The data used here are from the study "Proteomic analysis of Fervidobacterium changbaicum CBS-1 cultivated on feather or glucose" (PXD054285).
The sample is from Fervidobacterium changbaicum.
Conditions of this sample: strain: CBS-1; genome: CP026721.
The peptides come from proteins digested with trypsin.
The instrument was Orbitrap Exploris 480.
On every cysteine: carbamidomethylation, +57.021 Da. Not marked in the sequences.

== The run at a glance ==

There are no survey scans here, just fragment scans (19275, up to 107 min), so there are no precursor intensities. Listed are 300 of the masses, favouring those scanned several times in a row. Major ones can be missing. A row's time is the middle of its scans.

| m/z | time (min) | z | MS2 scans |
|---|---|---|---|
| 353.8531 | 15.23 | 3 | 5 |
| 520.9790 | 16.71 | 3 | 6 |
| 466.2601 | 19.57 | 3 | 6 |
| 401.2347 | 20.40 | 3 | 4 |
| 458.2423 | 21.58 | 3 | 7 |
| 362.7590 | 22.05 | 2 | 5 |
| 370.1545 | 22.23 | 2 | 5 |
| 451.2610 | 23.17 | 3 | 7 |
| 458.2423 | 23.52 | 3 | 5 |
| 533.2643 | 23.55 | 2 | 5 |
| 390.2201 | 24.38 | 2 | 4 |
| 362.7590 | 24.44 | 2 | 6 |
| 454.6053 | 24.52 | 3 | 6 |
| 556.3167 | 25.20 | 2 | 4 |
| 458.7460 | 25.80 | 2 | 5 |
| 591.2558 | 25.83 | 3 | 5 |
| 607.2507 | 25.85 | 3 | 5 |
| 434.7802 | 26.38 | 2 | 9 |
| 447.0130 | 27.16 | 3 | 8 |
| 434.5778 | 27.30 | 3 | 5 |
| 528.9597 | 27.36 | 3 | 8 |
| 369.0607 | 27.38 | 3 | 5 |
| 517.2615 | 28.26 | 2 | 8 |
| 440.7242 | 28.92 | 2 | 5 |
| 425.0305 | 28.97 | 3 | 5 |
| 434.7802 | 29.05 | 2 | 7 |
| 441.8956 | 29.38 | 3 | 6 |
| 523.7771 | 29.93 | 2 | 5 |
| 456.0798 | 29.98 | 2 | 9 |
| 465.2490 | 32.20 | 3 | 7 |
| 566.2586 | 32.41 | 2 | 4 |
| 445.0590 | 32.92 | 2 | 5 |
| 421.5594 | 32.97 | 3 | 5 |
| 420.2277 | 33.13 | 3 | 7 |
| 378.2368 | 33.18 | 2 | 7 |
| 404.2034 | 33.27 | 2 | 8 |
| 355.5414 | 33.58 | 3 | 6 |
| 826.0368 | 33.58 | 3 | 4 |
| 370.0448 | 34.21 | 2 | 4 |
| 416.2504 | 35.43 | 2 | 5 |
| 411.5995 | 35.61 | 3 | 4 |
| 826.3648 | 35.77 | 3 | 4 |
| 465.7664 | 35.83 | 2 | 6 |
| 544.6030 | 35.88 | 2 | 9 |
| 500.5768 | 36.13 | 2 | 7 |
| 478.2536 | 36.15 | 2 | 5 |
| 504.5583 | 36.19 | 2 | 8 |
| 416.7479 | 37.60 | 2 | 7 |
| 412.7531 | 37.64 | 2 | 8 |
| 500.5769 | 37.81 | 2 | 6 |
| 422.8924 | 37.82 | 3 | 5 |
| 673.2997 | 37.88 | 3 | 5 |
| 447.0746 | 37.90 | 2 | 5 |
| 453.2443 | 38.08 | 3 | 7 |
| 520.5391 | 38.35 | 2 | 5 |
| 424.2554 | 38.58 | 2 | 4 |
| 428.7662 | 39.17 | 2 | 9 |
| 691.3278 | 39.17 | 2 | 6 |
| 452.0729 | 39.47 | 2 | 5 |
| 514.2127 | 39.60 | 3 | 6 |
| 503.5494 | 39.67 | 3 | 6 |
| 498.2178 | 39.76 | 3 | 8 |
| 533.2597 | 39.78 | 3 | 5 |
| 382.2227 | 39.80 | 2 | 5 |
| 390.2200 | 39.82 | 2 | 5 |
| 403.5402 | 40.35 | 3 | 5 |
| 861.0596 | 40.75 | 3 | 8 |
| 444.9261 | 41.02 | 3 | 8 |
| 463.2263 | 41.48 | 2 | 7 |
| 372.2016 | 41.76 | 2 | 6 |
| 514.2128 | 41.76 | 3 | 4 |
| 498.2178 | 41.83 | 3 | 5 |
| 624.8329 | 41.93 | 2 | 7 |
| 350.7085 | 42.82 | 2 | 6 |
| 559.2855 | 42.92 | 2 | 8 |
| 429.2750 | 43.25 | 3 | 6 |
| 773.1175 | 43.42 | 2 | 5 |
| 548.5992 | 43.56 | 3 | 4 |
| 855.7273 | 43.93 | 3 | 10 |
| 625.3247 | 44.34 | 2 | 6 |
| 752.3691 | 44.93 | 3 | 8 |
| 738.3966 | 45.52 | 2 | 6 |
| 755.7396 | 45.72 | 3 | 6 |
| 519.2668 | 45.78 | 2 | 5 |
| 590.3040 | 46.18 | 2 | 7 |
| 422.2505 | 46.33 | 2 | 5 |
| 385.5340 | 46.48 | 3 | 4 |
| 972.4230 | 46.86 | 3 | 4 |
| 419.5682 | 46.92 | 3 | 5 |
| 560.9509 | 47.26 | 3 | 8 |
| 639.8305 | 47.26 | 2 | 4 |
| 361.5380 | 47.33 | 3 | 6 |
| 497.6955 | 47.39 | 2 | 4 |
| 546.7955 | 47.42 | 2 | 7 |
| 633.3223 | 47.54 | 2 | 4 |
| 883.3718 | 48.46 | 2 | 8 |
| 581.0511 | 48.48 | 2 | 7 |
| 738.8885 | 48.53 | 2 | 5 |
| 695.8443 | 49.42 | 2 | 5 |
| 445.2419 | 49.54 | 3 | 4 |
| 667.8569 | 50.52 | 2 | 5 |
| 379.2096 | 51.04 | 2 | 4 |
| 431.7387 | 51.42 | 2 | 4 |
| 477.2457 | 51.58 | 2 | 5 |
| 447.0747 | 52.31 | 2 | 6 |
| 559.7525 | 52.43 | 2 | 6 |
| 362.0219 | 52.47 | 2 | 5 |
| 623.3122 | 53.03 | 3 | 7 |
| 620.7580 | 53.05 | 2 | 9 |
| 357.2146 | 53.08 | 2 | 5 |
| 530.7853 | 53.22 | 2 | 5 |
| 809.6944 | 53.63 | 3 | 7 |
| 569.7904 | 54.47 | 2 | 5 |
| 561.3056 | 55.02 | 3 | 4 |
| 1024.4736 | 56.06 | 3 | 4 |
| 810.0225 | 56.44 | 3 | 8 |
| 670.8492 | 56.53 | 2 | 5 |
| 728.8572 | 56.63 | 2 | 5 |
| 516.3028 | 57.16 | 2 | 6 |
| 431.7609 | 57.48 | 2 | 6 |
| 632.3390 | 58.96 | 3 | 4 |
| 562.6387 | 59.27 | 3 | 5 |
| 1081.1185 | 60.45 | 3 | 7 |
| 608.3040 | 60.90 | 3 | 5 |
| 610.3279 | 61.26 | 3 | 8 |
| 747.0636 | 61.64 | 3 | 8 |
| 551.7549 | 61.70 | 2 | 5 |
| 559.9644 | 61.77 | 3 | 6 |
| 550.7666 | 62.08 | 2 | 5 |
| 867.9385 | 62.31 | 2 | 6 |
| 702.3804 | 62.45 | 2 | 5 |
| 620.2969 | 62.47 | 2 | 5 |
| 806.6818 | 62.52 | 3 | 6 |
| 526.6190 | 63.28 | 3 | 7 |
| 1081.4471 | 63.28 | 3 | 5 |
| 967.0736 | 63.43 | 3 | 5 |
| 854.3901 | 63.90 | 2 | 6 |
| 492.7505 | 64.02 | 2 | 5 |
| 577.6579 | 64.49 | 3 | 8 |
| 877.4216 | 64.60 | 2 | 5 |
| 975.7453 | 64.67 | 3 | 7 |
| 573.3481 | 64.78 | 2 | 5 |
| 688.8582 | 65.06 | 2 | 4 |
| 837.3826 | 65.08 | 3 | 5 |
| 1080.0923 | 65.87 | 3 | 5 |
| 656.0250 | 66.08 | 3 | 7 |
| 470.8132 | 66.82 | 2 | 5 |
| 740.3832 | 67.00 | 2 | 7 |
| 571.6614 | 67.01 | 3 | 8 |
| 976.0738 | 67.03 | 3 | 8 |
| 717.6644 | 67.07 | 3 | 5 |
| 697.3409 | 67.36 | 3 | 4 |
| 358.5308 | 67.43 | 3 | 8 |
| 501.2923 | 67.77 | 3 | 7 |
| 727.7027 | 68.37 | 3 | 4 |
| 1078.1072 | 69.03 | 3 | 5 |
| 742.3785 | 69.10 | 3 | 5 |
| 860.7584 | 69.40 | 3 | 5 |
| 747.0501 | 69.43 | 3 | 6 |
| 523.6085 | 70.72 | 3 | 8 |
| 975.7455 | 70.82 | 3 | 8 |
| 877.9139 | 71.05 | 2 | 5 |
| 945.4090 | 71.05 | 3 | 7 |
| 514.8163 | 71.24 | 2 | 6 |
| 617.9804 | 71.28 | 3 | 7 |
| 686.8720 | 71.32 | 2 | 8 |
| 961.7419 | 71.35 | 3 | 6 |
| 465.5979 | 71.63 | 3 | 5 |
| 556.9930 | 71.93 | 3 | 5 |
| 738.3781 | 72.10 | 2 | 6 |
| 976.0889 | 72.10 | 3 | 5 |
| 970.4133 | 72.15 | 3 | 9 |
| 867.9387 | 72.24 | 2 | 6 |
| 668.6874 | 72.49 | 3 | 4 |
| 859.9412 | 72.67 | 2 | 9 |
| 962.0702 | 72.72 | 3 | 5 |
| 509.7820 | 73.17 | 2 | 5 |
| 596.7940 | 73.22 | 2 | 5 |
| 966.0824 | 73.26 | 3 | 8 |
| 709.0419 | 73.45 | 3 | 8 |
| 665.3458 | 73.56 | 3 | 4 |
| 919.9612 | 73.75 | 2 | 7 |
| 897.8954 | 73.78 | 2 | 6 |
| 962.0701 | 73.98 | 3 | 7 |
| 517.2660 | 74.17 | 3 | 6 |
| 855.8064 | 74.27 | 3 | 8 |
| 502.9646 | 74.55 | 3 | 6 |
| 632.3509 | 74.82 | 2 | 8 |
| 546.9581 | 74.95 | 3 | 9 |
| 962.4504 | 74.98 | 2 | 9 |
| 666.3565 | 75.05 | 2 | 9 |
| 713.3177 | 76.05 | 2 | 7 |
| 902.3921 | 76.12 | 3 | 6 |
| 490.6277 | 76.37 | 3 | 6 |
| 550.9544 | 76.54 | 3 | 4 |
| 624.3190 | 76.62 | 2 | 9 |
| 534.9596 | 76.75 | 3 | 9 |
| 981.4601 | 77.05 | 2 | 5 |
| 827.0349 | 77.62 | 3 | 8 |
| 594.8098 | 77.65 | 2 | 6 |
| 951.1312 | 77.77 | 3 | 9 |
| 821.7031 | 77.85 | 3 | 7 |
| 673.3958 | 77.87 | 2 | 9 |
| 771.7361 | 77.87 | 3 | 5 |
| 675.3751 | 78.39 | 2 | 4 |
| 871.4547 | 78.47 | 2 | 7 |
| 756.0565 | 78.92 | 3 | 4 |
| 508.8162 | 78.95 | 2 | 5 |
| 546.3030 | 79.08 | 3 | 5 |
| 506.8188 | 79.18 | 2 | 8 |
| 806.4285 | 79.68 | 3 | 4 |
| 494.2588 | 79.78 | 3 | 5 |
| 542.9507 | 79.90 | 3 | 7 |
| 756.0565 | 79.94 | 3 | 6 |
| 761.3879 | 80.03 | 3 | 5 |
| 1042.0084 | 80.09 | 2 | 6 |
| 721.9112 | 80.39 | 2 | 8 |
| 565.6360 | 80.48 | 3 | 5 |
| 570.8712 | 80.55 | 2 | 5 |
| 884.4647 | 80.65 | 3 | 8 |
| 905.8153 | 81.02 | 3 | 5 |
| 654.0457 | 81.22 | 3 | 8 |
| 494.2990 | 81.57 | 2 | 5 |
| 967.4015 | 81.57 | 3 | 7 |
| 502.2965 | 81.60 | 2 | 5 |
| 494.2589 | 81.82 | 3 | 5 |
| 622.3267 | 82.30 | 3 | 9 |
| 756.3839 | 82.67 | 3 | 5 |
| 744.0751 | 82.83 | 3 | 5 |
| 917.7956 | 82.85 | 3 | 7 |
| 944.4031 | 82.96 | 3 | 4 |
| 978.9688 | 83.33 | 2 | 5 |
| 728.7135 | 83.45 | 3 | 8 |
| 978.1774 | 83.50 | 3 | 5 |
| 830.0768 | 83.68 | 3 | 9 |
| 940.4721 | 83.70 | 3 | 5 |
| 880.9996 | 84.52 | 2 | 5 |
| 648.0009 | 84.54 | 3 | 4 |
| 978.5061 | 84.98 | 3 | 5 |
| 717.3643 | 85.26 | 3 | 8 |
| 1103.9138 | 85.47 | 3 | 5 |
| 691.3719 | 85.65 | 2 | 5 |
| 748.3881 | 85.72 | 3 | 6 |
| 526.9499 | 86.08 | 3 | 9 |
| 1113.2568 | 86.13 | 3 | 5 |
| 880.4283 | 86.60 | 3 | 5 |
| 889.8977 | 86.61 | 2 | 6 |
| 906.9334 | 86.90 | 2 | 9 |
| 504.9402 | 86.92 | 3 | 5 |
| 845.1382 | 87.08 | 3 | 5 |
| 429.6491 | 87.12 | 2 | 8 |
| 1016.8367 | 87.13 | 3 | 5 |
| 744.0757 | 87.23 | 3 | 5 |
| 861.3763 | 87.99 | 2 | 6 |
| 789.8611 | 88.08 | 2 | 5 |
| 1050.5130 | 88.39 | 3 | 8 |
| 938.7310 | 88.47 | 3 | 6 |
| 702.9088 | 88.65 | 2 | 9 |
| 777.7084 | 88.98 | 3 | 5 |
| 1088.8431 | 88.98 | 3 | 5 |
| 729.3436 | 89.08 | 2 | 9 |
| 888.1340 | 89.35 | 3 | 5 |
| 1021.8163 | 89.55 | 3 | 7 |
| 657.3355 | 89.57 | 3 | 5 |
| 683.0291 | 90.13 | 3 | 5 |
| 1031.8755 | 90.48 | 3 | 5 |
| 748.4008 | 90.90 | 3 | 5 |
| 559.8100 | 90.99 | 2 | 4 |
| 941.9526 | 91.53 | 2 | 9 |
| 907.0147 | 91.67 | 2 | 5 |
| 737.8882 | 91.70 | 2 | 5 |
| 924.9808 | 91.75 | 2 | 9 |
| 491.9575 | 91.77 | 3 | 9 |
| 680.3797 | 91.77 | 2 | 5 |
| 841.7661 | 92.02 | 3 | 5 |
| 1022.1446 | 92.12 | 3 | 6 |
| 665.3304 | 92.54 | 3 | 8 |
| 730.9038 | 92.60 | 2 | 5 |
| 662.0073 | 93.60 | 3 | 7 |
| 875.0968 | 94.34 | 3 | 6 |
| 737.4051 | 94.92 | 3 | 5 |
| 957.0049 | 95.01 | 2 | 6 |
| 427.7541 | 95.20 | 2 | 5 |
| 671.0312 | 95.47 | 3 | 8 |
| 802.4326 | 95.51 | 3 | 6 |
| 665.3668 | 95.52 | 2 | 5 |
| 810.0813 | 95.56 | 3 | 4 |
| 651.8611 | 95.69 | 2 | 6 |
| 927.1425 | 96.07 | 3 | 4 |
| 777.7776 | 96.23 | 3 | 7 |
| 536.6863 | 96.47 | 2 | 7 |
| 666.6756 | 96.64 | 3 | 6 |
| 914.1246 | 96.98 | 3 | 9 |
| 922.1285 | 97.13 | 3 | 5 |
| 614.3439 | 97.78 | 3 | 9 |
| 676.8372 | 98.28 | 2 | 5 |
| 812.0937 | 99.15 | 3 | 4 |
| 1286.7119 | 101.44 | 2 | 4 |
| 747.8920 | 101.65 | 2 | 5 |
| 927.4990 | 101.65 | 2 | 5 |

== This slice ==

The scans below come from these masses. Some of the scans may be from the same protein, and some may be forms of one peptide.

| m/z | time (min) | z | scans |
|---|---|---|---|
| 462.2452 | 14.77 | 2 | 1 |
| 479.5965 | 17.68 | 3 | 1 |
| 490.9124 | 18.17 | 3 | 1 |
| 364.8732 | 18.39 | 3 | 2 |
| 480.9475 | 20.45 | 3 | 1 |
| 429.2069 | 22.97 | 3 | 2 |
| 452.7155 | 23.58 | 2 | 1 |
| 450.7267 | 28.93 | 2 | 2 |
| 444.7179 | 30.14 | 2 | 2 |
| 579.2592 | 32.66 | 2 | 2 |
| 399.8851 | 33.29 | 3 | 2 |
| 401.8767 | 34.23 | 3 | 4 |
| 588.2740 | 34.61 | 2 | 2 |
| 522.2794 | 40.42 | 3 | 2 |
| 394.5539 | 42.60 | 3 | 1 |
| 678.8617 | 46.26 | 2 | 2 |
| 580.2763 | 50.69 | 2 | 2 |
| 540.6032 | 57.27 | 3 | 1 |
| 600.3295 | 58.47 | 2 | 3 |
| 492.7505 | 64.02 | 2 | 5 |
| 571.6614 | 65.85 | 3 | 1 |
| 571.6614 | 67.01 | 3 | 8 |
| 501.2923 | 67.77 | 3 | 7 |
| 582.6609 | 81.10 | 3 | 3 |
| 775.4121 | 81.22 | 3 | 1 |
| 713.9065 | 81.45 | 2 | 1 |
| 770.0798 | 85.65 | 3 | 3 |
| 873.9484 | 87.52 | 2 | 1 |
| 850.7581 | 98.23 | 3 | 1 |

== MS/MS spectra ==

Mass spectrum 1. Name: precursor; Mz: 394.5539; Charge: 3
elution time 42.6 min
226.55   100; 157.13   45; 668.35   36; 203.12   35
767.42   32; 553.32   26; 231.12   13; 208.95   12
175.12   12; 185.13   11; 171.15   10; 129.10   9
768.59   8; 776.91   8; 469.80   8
ID: AIMVVDGAIHR
Conf.: 0.99
Could also be: none
Annotated peaks:
157.13,a2
175.12,y1
185.13,b2
203.12,internal-MV-CO
231.12,internal-MV
553.32,y5
668.35,y6
767.42,y7

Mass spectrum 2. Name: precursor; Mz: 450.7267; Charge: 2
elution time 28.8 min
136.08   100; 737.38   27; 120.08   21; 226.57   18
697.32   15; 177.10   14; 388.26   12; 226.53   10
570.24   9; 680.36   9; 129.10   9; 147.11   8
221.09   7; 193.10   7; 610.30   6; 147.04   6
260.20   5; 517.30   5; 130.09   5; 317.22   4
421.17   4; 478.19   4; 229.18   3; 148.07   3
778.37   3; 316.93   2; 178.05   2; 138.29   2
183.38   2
ID: YGYEAGIK
Conf.: 0.99
Could also be: none
Protein: BMP family ABC transporter substrate-binding protein (CBS1_08005, A0ABX5QT34)
Annotated peaks:
129.10,y1-H2O
130.09,y1-NH3
136.08,imm(Y)
147.11,y1
193.10,a2
221.09,b2
260.20,y2
317.22,y3
388.26,y4
517.30,y5
680.36,y6
737.38,y7

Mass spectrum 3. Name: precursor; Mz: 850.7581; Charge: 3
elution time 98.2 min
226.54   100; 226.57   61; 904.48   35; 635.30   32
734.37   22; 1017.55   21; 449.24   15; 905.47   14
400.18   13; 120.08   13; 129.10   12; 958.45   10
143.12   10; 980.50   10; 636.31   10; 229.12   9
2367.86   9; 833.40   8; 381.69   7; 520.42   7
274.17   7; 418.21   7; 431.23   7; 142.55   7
ID: AVNDVSFELSENEVLGIVGETGSGK
Conf.: 0.90
Could also be: none
Annotated peaks:
120.08,imm(F)
129.10,y1-H2O
143.12,a2
229.12,internal-EV
400.18,b4
431.23,y5-H2O
449.24,y5
635.30,y7
734.37,y8
904.48,y10
958.45,b9-NH3
1017.55,y11

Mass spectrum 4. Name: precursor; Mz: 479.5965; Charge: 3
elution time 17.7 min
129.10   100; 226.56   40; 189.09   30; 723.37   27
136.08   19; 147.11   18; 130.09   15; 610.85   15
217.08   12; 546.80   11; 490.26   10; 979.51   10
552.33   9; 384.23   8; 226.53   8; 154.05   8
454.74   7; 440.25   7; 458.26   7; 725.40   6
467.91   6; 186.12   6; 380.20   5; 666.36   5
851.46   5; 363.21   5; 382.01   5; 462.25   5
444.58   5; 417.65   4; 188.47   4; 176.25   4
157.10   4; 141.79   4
ID: SEKLAGKGYENIK
Conf.: 0.99
Could also be: none
Protein: BMP family ABC transporter substrate-binding protein (CBS1_08005, A0ABX5QT34)
Annotated peaks:
129.10,y1-H2O
130.09,y1-NH3
136.08,imm(Y)
147.11,y1
186.12,internal-GK
189.09,a2
217.08,b2
440.25,b4-H2O
454.74,y8^2
458.26,b4
490.26,y9^2
546.80,y10^2
610.85,y11^2
666.36,y5
723.37,y6
851.46,y7
979.51,y9

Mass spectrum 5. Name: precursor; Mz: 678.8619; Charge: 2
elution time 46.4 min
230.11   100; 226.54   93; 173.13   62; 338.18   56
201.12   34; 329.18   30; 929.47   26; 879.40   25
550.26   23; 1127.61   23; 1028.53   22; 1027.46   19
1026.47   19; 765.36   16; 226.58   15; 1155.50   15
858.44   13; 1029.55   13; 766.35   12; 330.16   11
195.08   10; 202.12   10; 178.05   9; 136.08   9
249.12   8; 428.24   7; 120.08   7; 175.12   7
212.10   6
ID: ASADLLTLAYYR
Conf.: 0.30
Could also be: none
Protein: dTDP-glucose 4,6-dehydratase (rfbB, A0ABX5QUG1), if the peptide is right
Annotated peaks:
136.08,imm(Y)
175.12,y1
202.12,a3
212.10,b3-H2O
230.11,b3
338.18,y2
1127.61,y9

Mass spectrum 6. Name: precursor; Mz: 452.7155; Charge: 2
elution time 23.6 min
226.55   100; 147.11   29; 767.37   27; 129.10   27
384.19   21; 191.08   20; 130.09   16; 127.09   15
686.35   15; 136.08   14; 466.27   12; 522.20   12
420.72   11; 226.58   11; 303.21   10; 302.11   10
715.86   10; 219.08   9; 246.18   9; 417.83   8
ID: M(ox)AGYYGVK
Conf.: 0.99
Could also be: none
Protein: BMP family ABC transporter substrate-binding protein (CBS1_08005, A0ABX5QT34)
Annotated peaks:
129.10,y1-H2O
130.09,y1-NH3
136.08,imm(Y)
147.11,y1
191.08,a2
219.08,b2
246.18,y2
303.21,y3
420.72,parent-CH4SO^2
466.27,y4
686.35,y6

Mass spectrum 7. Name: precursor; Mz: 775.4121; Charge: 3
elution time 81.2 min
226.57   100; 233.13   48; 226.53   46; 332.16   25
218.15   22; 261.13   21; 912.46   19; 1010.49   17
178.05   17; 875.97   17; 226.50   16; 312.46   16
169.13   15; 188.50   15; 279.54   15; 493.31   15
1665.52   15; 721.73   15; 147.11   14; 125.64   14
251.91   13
ID: M(ox)LAELAVNDPVSFKEYVAIAK
Conf.: 0.90
Could also be: none
Annotated peaks:
147.11,y1
218.15,y2
233.13,a2
261.13,b2
332.16,b3
875.97,y16^2
912.46,b16^2

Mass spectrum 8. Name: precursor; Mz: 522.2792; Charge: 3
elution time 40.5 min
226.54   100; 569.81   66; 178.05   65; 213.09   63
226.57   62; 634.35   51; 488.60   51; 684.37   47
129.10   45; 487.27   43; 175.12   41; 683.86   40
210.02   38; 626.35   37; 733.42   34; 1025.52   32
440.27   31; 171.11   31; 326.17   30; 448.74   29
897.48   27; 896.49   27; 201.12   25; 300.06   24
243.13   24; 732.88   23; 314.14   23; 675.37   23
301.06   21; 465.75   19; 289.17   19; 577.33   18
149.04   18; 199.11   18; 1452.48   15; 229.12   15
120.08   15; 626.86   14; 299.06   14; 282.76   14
ID: TPDILEYVGHHKR
Conf.: 0.99
Could also be: none
Annotated peaks:
171.11,a2
175.12,y1
199.11,b2
289.17,y4^2
314.14,b3
326.17,internal-PDI
440.27,y3
448.74,y7^2
488.60,y12^3
569.81,y9^2
577.33,y4
626.35,y10^2
634.35,y5
683.86,y11^2
733.42,y6
896.49,y7
1025.52,y8

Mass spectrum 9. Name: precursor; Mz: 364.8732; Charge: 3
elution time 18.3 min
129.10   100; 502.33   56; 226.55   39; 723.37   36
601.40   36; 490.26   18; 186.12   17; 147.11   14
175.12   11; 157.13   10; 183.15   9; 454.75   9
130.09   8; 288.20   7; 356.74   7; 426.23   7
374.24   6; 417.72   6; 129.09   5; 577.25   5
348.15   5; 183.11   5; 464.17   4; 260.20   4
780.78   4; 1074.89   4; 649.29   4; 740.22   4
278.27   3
Relative to scan 4, this peptide measures about 344.17 Da lighter. Shared peaks include that scan's y1, y6, y8^2 and y9^2.
ID: LAGKGYENIK
Conf.: 0.99
Could also be: none
Protein: BMP family ABC transporter substrate-binding protein (CBS1_08005, A0ABX5QT34)
Annotated peaks:
129.10,y1-H2O
130.09,y1-NH3
147.11,y1
157.13,a2
260.20,y2
374.24,y3
417.72,y7-NH3^2
426.23,y7^2
454.75,y8^2
490.26,y9^2
723.37,y6

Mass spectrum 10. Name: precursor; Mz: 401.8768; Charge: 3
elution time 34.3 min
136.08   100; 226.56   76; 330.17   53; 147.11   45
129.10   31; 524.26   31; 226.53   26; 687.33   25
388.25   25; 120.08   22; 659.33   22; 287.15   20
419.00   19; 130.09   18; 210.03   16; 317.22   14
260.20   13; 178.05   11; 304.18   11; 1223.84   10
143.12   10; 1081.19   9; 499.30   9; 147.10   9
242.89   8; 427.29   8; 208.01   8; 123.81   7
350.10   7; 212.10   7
Relative to scan 2, this peptide measures about 303.17 Da heavier. Recurring here: that scan's y1, y2, y3 and y4. Moved by the same mass: that scan's b2 to 524.26 (b4 here).
ID: FRYGYEAGIK
Conf.: 0.99
Could also be: none
Protein: BMP family ABC transporter substrate-binding protein (CBS1_08005, A0ABX5QT34)
Annotated peaks:
120.08,imm(F)
129.10,y1-H2O
130.09,y1-NH3
136.08,imm(Y)
147.11,y1
260.20,y2
287.15,b2-NH3
304.18,b2
317.22,y3
388.25,y4
524.26,b4
659.33,a5
687.33,b5

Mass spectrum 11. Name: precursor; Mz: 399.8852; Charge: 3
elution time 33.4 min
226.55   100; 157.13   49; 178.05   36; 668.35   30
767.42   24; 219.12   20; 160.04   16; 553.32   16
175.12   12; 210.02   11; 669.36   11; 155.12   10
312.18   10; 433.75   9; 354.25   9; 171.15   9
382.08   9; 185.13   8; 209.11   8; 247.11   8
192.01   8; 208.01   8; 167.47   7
Against scan 1, this peptide measures about 15.99 Da heavier. Shared peaks include that scan's b2, y1, y5, y6 and y7.
ID: AIM(ox)VVDGAIHR
Conf.: 0.99
Could also be: none
Annotated peaks:
157.13,a2
175.12,y1
185.13,b2
312.18,y2
433.75,y8^2
553.32,y5
668.35,y6
767.42,y7

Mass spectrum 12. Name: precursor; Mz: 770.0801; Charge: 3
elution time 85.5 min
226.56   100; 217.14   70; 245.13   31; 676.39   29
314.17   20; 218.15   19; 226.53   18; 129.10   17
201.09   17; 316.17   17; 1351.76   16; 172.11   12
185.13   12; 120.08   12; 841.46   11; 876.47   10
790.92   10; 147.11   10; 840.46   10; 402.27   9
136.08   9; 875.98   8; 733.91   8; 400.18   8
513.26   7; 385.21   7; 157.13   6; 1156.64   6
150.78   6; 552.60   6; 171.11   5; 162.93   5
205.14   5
Relative to scan 7, this peptide measures about 16.00 Da lighter. The peaks in common include scan 7's y1, y2 and y16^2. Shifted by that mass: scan 7's b2 to 245.13, b3 to 316.17.
ID: MLAELAVNDPVSFKEYVAIAK
Conf.: 0.99
Could also be: none
Annotated peaks:
120.08,imm(F)
129.10,y1-H2O
136.08,imm(Y)
147.11,y1
157.13,internal-LA-CO
171.11,internal-AV
185.13,internal-LA
201.09,internal-AE
217.14,a2
218.15,y2
245.13,b2
314.17,internal-LAE
316.17,b3
385.21,internal-AELA
400.18,internal-AVND
402.27,y4
676.39,y12^2
733.91,y13^2
790.92,y14^2
840.46,y15^2
875.98,y16^2
876.47,y16^2 13C
1351.76,y12

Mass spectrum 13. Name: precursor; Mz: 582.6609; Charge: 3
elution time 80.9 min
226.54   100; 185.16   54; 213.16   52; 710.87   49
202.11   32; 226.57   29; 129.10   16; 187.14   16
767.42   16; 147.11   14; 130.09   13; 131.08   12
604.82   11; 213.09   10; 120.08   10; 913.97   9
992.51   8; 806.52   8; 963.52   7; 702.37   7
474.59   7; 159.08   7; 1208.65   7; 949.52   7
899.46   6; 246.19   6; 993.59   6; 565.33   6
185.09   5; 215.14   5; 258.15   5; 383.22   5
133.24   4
ID: IVIPDSEDALKAFTVK
Conf.: 0.90
Could also be: none
Protein: BMP family ABC transporter substrate-binding protein (CBS1_08005, A0ABX5QT34)
Annotated peaks:
120.08,imm(F)
129.10,y1-H2O
130.09,y1-NH3
147.11,y1
185.09,internal-PD-CO
185.16,a2
213.09,internal-PD
213.16,b2
246.19,y2
565.33,y5
604.82,y11^2
702.37,y13-NH3^2
710.87,y13^2
767.42,y14^2
806.52,y7
1208.65,y11

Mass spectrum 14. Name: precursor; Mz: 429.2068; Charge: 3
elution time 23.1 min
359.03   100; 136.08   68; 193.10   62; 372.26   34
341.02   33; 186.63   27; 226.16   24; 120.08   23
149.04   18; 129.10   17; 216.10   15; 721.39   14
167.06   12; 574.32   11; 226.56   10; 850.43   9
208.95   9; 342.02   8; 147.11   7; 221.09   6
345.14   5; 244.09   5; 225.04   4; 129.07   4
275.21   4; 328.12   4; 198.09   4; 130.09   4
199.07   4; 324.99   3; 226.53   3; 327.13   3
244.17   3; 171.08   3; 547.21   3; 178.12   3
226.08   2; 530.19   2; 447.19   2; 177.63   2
ID: GYTNEFSDPKK
Conf.: 0.99
Could also be: none
Protein: BMP family ABC transporter substrate-binding protein (CBS1_08005, A0ABX5QT34)
Annotated peaks:
120.08,imm(F)
129.10,y1-H2O
130.09,y1-NH3
136.08,imm(Y)
147.11,y1
178.12,y3-NH3^2
186.63,y3^2
193.10,a2
198.09,internal-TN-H2O
216.10,internal-TN
221.09,b2
226.08,internal-NE-H2O
226.16,internal-PK
244.09,internal-NE
275.21,y2
327.13,internal-TNE-H2O
345.14,internal-TNE
372.26,y3
447.19,internal-FSDP
547.21,b5-H2O
574.32,y5
721.39,y6
850.43,y7

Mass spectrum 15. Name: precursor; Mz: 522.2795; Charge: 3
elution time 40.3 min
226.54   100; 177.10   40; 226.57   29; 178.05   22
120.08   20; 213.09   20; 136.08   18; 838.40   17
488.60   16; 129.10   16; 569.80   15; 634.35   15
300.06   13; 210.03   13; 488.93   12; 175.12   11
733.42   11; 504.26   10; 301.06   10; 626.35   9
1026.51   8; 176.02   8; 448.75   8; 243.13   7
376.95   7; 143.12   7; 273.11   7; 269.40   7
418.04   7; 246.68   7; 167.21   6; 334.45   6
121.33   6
Same precursor as scan 8 and at about the same time. Recurring here: scan 8's y1, y5, y6, y7^2, y9^2 and y10^2.
ID: TPDILEYVGHHKR
Conf.: 0.99
Could also be: none
Annotated peaks:
136.08,imm(Y)
175.12,y1
448.75,y7^2
504.26,y8-H2O^2
569.80,y9^2
626.35,y10^2
634.35,y5
733.42,y6

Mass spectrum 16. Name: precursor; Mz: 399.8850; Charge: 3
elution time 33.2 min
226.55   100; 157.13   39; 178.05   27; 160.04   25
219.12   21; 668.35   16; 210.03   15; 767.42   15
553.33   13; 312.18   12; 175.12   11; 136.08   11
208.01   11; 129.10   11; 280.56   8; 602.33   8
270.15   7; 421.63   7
The same precursor as scan 11 and at about the same time. Shared peaks include scan 11's y1, y2, y5, y6 and y7.
ID: AIM(ox)VVDGAIHR
Conf.: 0.99
Could also be: none
Annotated peaks:
157.13,a2
175.12,y1
312.18,y2
553.33,y5
668.35,y6
767.42,y7

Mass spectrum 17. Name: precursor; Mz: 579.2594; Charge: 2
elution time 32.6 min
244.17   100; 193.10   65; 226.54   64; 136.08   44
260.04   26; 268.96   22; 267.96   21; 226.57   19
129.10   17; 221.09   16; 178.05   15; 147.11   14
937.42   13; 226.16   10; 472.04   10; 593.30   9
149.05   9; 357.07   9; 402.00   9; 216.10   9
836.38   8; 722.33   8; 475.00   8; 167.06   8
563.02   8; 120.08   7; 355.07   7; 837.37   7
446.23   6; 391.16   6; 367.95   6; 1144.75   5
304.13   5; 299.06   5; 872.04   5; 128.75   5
Relative to scan 14, this peptide measures about 128.09 Da lighter. The peaks in common include scan 14's b2 and y1. Moved by the same mass: that scan's y3 to 244.17 (y2 here), y5 to 446.23 (y4 here), y6 to 593.30 (y5 here), y7 to 722.33 (y6 here).
ID: GYTNEFSDPK
Conf.: 0.99
Could also be: none
Protein: BMP family ABC transporter substrate-binding protein (CBS1_08005, A0ABX5QT34)
Annotated peaks:
120.08,imm(F)
129.10,y1-H2O
136.08,imm(Y)
147.11,y1
193.10,a2
216.10,internal-TN
221.09,b2
226.16,y2-H2O
244.17,y2
304.13,b3-H2O
446.23,y4
593.30,y5
722.33,y6
836.38,y7
937.42,y8

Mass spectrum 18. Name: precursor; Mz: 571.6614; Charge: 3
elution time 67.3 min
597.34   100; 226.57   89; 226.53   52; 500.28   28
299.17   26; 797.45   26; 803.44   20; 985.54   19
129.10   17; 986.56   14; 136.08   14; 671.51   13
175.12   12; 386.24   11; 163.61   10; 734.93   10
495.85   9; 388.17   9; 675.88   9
ID: TGKVGFVGGLSIPPVER
Conf.: 0.90
Could also be: none
Protein: BMP family ABC transporter substrate-binding protein (CBS1_08005, A0ABX5QT34)
Annotated peaks:
175.12,y1
299.17,y5^2
386.24,b4
500.28,y4
597.34,y5
797.45,y7
803.44,b9
985.54,b11-H2O

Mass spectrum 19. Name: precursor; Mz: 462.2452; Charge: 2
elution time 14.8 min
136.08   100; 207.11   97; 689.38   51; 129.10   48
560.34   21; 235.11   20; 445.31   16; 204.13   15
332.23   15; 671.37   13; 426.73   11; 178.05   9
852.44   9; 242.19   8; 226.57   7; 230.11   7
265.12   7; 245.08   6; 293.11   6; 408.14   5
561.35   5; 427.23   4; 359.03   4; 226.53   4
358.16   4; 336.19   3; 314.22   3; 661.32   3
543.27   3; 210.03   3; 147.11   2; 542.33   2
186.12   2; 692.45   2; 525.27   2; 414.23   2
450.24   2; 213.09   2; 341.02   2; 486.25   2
ID: AYEDLKGK
Conf.: 0.99
Could also be: none
Protein: BMP family ABC transporter substrate-binding protein (CBS1_08005, A0ABX5QT34)
Annotated peaks:
129.10,y1-H2O
136.08,imm(Y)
147.11,y1
186.12,y2-H2O
204.13,y2
207.11,a2
235.11,b2
242.19,internal-LK
245.08,internal-ED
265.12,internal-YE-CO
293.11,internal-YE
314.22,y3-H2O
332.23,y3
336.19,y6-H2O^2
358.16,internal-EDL
408.14,internal-YED
414.23,internal-DLKG
426.73,y7^2
445.31,y4
486.25,internal-EDLK
542.33,y5-H2O
560.34,y5
671.37,y6-H2O
689.38,y6
852.44,y7

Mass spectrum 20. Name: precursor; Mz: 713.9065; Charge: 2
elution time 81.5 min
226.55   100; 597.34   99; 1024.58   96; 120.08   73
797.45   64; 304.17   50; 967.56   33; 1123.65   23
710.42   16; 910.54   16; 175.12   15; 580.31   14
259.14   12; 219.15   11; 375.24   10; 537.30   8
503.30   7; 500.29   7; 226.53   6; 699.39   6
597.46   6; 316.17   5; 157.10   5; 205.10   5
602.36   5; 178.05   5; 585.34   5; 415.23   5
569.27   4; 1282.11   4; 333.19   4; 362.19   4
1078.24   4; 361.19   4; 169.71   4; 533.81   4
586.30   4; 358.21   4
Compared with scan 18, the neutral mass is about 286.16 Da lighter. Recurring here: that scan's y1, y4, y5 and y7.
ID: VGFVGGLSIPPVER
Conf.: 0.99
Could also be: none
Protein: BMP family ABC transporter substrate-binding protein (CBS1_08005, A0ABX5QT34)
Annotated peaks:
120.08,imm(F)
157.10,b2
175.12,y1
205.10,internal-GF
304.17,b3
500.29,y4
580.31,y5-NH3
597.34,y5
699.39,b8-H2O
710.42,y6
797.45,y7
910.54,y8
967.56,y9
1024.58,b11
1123.65,b12

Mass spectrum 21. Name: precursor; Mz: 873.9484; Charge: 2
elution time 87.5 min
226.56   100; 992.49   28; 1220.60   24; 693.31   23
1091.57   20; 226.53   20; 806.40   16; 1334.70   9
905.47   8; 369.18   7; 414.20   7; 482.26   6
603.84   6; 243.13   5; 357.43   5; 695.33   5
ID: LGNELEVSVIGLGCMR
Conf.: 0.90
Could also be: none
Annotated peaks:
243.13,internal-EL
414.20,b4
693.31,y6
806.40,y7
905.47,y8
992.49,y9
1091.57,y10
1220.60,y11

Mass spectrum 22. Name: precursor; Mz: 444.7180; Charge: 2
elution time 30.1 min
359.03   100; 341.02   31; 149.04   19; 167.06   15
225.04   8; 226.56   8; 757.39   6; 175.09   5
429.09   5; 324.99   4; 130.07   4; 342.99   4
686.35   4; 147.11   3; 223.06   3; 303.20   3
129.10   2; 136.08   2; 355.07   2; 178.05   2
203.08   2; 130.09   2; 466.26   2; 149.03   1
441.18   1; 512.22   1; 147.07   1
Against scan 6, this peptide measures about 16.00 Da lighter. The peaks in common include scan 6's y1, y3, y4 and y6. Shifted by that mass: scan 6's b2 to 203.08.
ID: MAGYYGVK
Conf.: 0.90
Could also be: none
Protein: BMP family ABC transporter substrate-binding protein (CBS1_08005, A0ABX5QT34)
Annotated peaks:
129.10,y1-H2O
130.09,y1-NH3
136.08,imm(Y)
147.11,y1
175.09,a2
203.08,b2
303.20,y3
466.26,y4
686.35,y6
757.39,y7

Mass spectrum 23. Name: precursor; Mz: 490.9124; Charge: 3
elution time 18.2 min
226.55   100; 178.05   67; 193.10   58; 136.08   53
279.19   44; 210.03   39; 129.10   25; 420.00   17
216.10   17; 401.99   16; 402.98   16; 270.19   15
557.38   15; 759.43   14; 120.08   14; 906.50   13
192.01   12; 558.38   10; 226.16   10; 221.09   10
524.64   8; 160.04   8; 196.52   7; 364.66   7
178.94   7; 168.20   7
Compared with scan 14, the neutral mass is about 185.12 Da heavier. The peaks in common include scan 14's b2. Shifted by that mass, divided by the ion's charge: that scan's y3 to 557.38 (y5 here), y3^2 to 279.19 (y5^2 here), y5 to 759.43 (y7 here), y6 to 906.50 (y8 here).
ID: GYTNEFSDPKKGK
Conf.: 0.90
Could also be: none
Protein: BMP family ABC transporter substrate-binding protein (CBS1_08005, A0ABX5QT34)
Annotated peaks:
120.08,imm(F)
129.10,y1-H2O
136.08,imm(Y)
193.10,a2
221.09,b2
279.19,y5^2
557.38,y5
759.43,y7
906.50,y8

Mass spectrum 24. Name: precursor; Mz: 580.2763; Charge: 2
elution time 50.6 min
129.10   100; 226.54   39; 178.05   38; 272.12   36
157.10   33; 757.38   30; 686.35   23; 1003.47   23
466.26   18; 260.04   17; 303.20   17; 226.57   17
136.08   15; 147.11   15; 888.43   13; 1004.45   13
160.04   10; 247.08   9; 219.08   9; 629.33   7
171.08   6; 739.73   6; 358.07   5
Relative to scan 22, this peptide measures about 271.12 Da heavier. The peaks in common include that scan's y1, y3, y4, y6 and y7.
ID: GVDMAGYYGVK
Conf.: 0.99
Could also be: none
Protein: BMP family ABC transporter substrate-binding protein (CBS1_08005, A0ABX5QT34)
Annotated peaks:
129.10,a2
136.08,imm(Y)
147.11,y1
157.10,b2
219.08,internal-DM-CO
247.08,internal-DM
272.12,b3
303.20,y3
466.26,y4
629.33,y5
686.35,y6
757.38,y7
888.43,y8
1003.47,y9

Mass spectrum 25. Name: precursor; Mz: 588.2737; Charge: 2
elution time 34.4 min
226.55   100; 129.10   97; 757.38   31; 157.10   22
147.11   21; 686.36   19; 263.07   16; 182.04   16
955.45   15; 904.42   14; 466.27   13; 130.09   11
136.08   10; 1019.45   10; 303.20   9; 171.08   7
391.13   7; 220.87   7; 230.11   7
Compared with scan 24, the neutral mass is about 15.99 Da heavier. Shared peaks include that scan's b2, y1, y3, y4, y6 and y7. Moved by the same mass: scan 24's y8 to 904.42, y9 to 1019.45.
ID: GVDM(ox)AGYYGVK
Conf.: 0.99
Could also be: none
Protein: BMP family ABC transporter substrate-binding protein (CBS1_08005, A0ABX5QT34)
Annotated peaks:
129.10,a2
130.09,y1-NH3
136.08,imm(Y)
147.11,y1
157.10,b2
263.07,internal-DM(ox)
303.20,y3
391.13,internal-DM(ox)AG
466.27,y4
686.36,y6
757.38,y7
904.42,y8
955.45,y9-CH4SO
1019.45,y9

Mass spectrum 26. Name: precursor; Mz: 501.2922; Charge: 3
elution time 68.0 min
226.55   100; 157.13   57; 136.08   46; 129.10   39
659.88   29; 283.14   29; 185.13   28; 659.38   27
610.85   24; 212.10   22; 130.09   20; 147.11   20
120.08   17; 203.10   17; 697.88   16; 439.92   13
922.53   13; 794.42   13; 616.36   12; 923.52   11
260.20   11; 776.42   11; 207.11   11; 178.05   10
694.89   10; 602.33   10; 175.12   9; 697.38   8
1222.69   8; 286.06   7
ID: LAPNALKELEYLK
Conf.: 0.99
Could also be: none
Protein: BMP family ABC transporter substrate-binding protein (CBS1_08005, A0ABX5QT34)
Annotated peaks:
129.10,y1-H2O
130.09,y1-NH3
136.08,imm(Y)
147.11,y1
157.13,a2
185.13,b2
212.10,internal-PN
260.20,y2
283.14,internal-APN
439.92,y11^3
602.33,y10-NH3^2
610.85,y10^2
659.38,y11^2
659.88,y11^2 13C
694.89,y12^2
776.42,y6-H2O
794.42,y6
922.53,y7

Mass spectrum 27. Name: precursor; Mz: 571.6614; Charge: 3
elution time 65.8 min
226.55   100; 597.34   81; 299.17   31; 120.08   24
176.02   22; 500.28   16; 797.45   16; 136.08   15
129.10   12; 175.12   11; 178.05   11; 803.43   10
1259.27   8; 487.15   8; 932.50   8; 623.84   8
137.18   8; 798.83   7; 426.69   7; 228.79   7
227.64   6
Same precursor as scan 18. Recurring here: that scan's b9, y1, y4, y5, y5^2 and y7.
ID: TGKVGFVGGLSIPPVER
Conf.: 0.90
Could also be: none
Protein: BMP family ABC transporter substrate-binding protein (CBS1_08005, A0ABX5QT34)
Annotated peaks:
120.08,imm(F)
175.12,y1
299.17,y5^2
500.28,y4
597.34,y5
797.45,y7
803.43,b9

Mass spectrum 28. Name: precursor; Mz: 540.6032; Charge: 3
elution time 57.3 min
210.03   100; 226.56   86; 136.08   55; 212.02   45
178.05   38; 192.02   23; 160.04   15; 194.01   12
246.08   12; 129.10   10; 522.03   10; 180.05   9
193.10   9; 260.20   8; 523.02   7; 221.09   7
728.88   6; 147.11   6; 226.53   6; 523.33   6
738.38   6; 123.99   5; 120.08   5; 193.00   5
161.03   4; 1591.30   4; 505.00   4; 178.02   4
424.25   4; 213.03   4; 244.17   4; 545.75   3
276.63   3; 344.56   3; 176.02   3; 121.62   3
Compared with scan 2, this peptide measures about 719.35 Da heavier. The peaks in common include that scan's b2, y1 and y2.
ID: YGYEAGIKAYEDLK
Conf.: 0.90
Could also be: none
Protein: BMP family ABC transporter substrate-binding protein (CBS1_08005, A0ABX5QT34)
Annotated peaks:
129.10,y1-H2O
136.08,imm(Y)
147.11,y1
193.10,a2
221.09,b2
260.20,y2

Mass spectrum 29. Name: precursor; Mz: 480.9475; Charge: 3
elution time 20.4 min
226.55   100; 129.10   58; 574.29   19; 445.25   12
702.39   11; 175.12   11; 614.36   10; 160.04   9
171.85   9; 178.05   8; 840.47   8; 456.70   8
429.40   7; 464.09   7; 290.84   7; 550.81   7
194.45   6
ID: GGVKNLGLKENGVR
Conf.: 0.90
Could also be: none
Protein: BMP family ABC transporter substrate-binding protein (CBS1_08005, A0ABX5QT34)
Annotated peaks:
175.12,y1
445.25,y4
574.29,y5
614.36,y11^2
702.39,y6

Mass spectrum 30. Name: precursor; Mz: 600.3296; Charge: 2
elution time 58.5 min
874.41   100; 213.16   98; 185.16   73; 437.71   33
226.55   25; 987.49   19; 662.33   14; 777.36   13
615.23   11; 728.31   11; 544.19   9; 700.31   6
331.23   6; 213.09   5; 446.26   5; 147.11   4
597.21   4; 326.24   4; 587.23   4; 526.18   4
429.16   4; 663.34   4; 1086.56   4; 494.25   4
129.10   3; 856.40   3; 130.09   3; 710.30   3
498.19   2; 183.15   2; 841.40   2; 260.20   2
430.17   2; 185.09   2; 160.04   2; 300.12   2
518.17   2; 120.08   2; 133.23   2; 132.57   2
Relative to scan 13, the neutral mass is about 546.32 Da lighter. The peaks in common include that scan's b2 and y1. Shifted by that mass, divided by the ion's charge: that scan's y7 to 260.20 (y2 here), y11 to 662.33 (y6 here), y13^2 to 437.71 (y8^2 here), y14^2 to 494.25 (y9^2 here).
ID: IVIPDSEDALK
Conf.: 0.99
Could also be: none
Protein: BMP family ABC transporter substrate-binding protein (CBS1_08005, A0ABX5QT34)
Annotated peaks:
129.10,y1-H2O
130.09,y1-NH3
147.11,y1
185.09,internal-PD-CO
185.16,a2
213.09,internal-PD
213.16,b2
260.20,y2
300.12,internal-PDS
326.24,b3
331.23,y3
429.16,internal-PDSE
437.71,y8^2
446.26,y4
494.25,y9^2
544.19,internal-PDSED
615.23,internal-PDSEDA
662.33,y6
777.36,y7
856.40,y8-H2O
874.41,y8
987.49,y9
1086.56,y10

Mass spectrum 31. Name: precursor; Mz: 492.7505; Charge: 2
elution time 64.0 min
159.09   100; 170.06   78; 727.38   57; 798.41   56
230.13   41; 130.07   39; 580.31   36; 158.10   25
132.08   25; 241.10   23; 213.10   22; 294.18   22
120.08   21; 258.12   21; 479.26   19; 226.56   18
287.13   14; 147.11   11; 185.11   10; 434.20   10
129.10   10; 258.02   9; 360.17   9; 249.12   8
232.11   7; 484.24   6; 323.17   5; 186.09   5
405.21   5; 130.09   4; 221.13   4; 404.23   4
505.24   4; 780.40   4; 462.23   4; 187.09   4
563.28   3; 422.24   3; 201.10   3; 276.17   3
ID: WAFTGQFK
Conf.: 0.99
Could also be: none
Protein: BMP family ABC transporter substrate-binding protein (CBS1_08005, A0ABX5QT34)
Annotated peaks:
120.08,imm(F)
129.10,y1-H2O
130.09,y1-NH3
147.11,y1
159.09,imm(W)
186.09,internal-GQ
221.13,internal-FT-CO
230.13,a2
249.12,internal-FT
258.12,b2
276.17,y2-H2O
287.13,internal-TGQ
294.18,y2
404.23,y3-H2O
405.21,y3-NH3
422.24,y3
434.20,internal-FTGQ
462.23,y4-NH3
479.26,y4
484.24,parent-NH3^2
563.28,y5-NH3
580.31,y5
727.38,y6
780.40,y7-H2O
798.41,y7

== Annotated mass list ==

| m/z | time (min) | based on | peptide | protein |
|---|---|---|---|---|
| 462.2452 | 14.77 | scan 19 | AYEDLKGK | BMP family ABC transporter substrate-binding protein (A0ABX5QT34) |
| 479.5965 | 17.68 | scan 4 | SEKLAGKGYENIK | BMP family ABC transporter substrate-binding protein (A0ABX5QT34) |
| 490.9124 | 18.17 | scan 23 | GYTNEFSDPKKGK | BMP family ABC transporter substrate-binding protein (A0ABX5QT34) |
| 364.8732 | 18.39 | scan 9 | LAGKGYENIK | BMP family ABC transporter substrate-binding protein (A0ABX5QT34) |
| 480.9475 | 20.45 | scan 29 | GGVKNLGLKENGVR | BMP family ABC transporter substrate-binding protein (A0ABX5QT34) |
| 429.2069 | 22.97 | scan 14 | GYTNEFSDPKK | BMP family ABC transporter substrate-binding protein (A0ABX5QT34) |
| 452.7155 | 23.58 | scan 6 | M(ox)AGYYGVK | BMP family ABC transporter substrate-binding protein (A0ABX5QT34) |
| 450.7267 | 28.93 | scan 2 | YGYEAGIK | BMP family ABC transporter substrate-binding protein (A0ABX5QT34) |
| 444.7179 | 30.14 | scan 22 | MAGYYGVK | BMP family ABC transporter substrate-binding protein (A0ABX5QT34) |
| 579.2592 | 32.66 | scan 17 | GYTNEFSDPK | BMP family ABC transporter substrate-binding protein (A0ABX5QT34) |
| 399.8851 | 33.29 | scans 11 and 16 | AIM(ox)VVDGAIHR | - |
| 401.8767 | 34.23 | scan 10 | FRYGYEAGIK | BMP family ABC transporter substrate-binding protein (A0ABX5QT34) |
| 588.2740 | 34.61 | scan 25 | GVDM(ox)AGYYGVK | BMP family ABC transporter substrate-binding protein (A0ABX5QT34) |
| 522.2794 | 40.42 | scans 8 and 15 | TPDILEYVGHHKR | - |
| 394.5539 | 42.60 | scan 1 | AIMVVDGAIHR | - |
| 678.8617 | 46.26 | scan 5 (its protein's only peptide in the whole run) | ASADLLTLAYYR (only a guess) | rfbB, if the peptide is right (rests on one peptide) |
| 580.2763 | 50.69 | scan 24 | GVDMAGYYGVK | BMP family ABC transporter substrate-binding protein (A0ABX5QT34) |
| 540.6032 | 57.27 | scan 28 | YGYEAGIKAYEDLK | BMP family ABC transporter substrate-binding protein (A0ABX5QT34) |
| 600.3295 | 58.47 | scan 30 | IVIPDSEDALK | BMP family ABC transporter substrate-binding protein (A0ABX5QT34) |
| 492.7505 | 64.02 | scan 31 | WAFTGQFK | BMP family ABC transporter substrate-binding protein (A0ABX5QT34) |
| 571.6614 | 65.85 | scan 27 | TGKVGFVGGLSIPPVER | BMP family ABC transporter substrate-binding protein (A0ABX5QT34) |
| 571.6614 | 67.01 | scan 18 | TGKVGFVGGLSIPPVER | BMP family ABC transporter substrate-binding protein (A0ABX5QT34) |
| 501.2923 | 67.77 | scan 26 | LAPNALKELEYLK | BMP family ABC transporter substrate-binding protein (A0ABX5QT34) |
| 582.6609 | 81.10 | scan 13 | IVIPDSEDALKAFTVK | BMP family ABC transporter substrate-binding protein (A0ABX5QT34) |
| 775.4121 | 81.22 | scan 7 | M(ox)LAELAVNDPVSFKEYVAIAK | - |
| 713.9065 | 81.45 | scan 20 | VGFVGGLSIPPVER | BMP family ABC transporter substrate-binding protein (A0ABX5QT34) |
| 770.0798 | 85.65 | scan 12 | MLAELAVNDPVSFKEYVAIAK | - |
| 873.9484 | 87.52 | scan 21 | LGNELEVSVIGLGCMR | - |
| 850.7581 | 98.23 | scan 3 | AVNDVSFELSENEVLGIVGETGSGK | - |

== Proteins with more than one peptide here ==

- Scans 2, 4, 6, 9, 10, 13, 14, 17, 18, 19, 20, 22, 23, 24, 25, 26, 27, 28, 29, 30 and 31: 18 peptides of BMP family ABC transporter substrate-binding protein (CBS1_08005, A0ABX5QT34). These scans cover residues 148-182, 189-201, 234-246, 280-312, 326-338 and 346-361 of its 367 residues.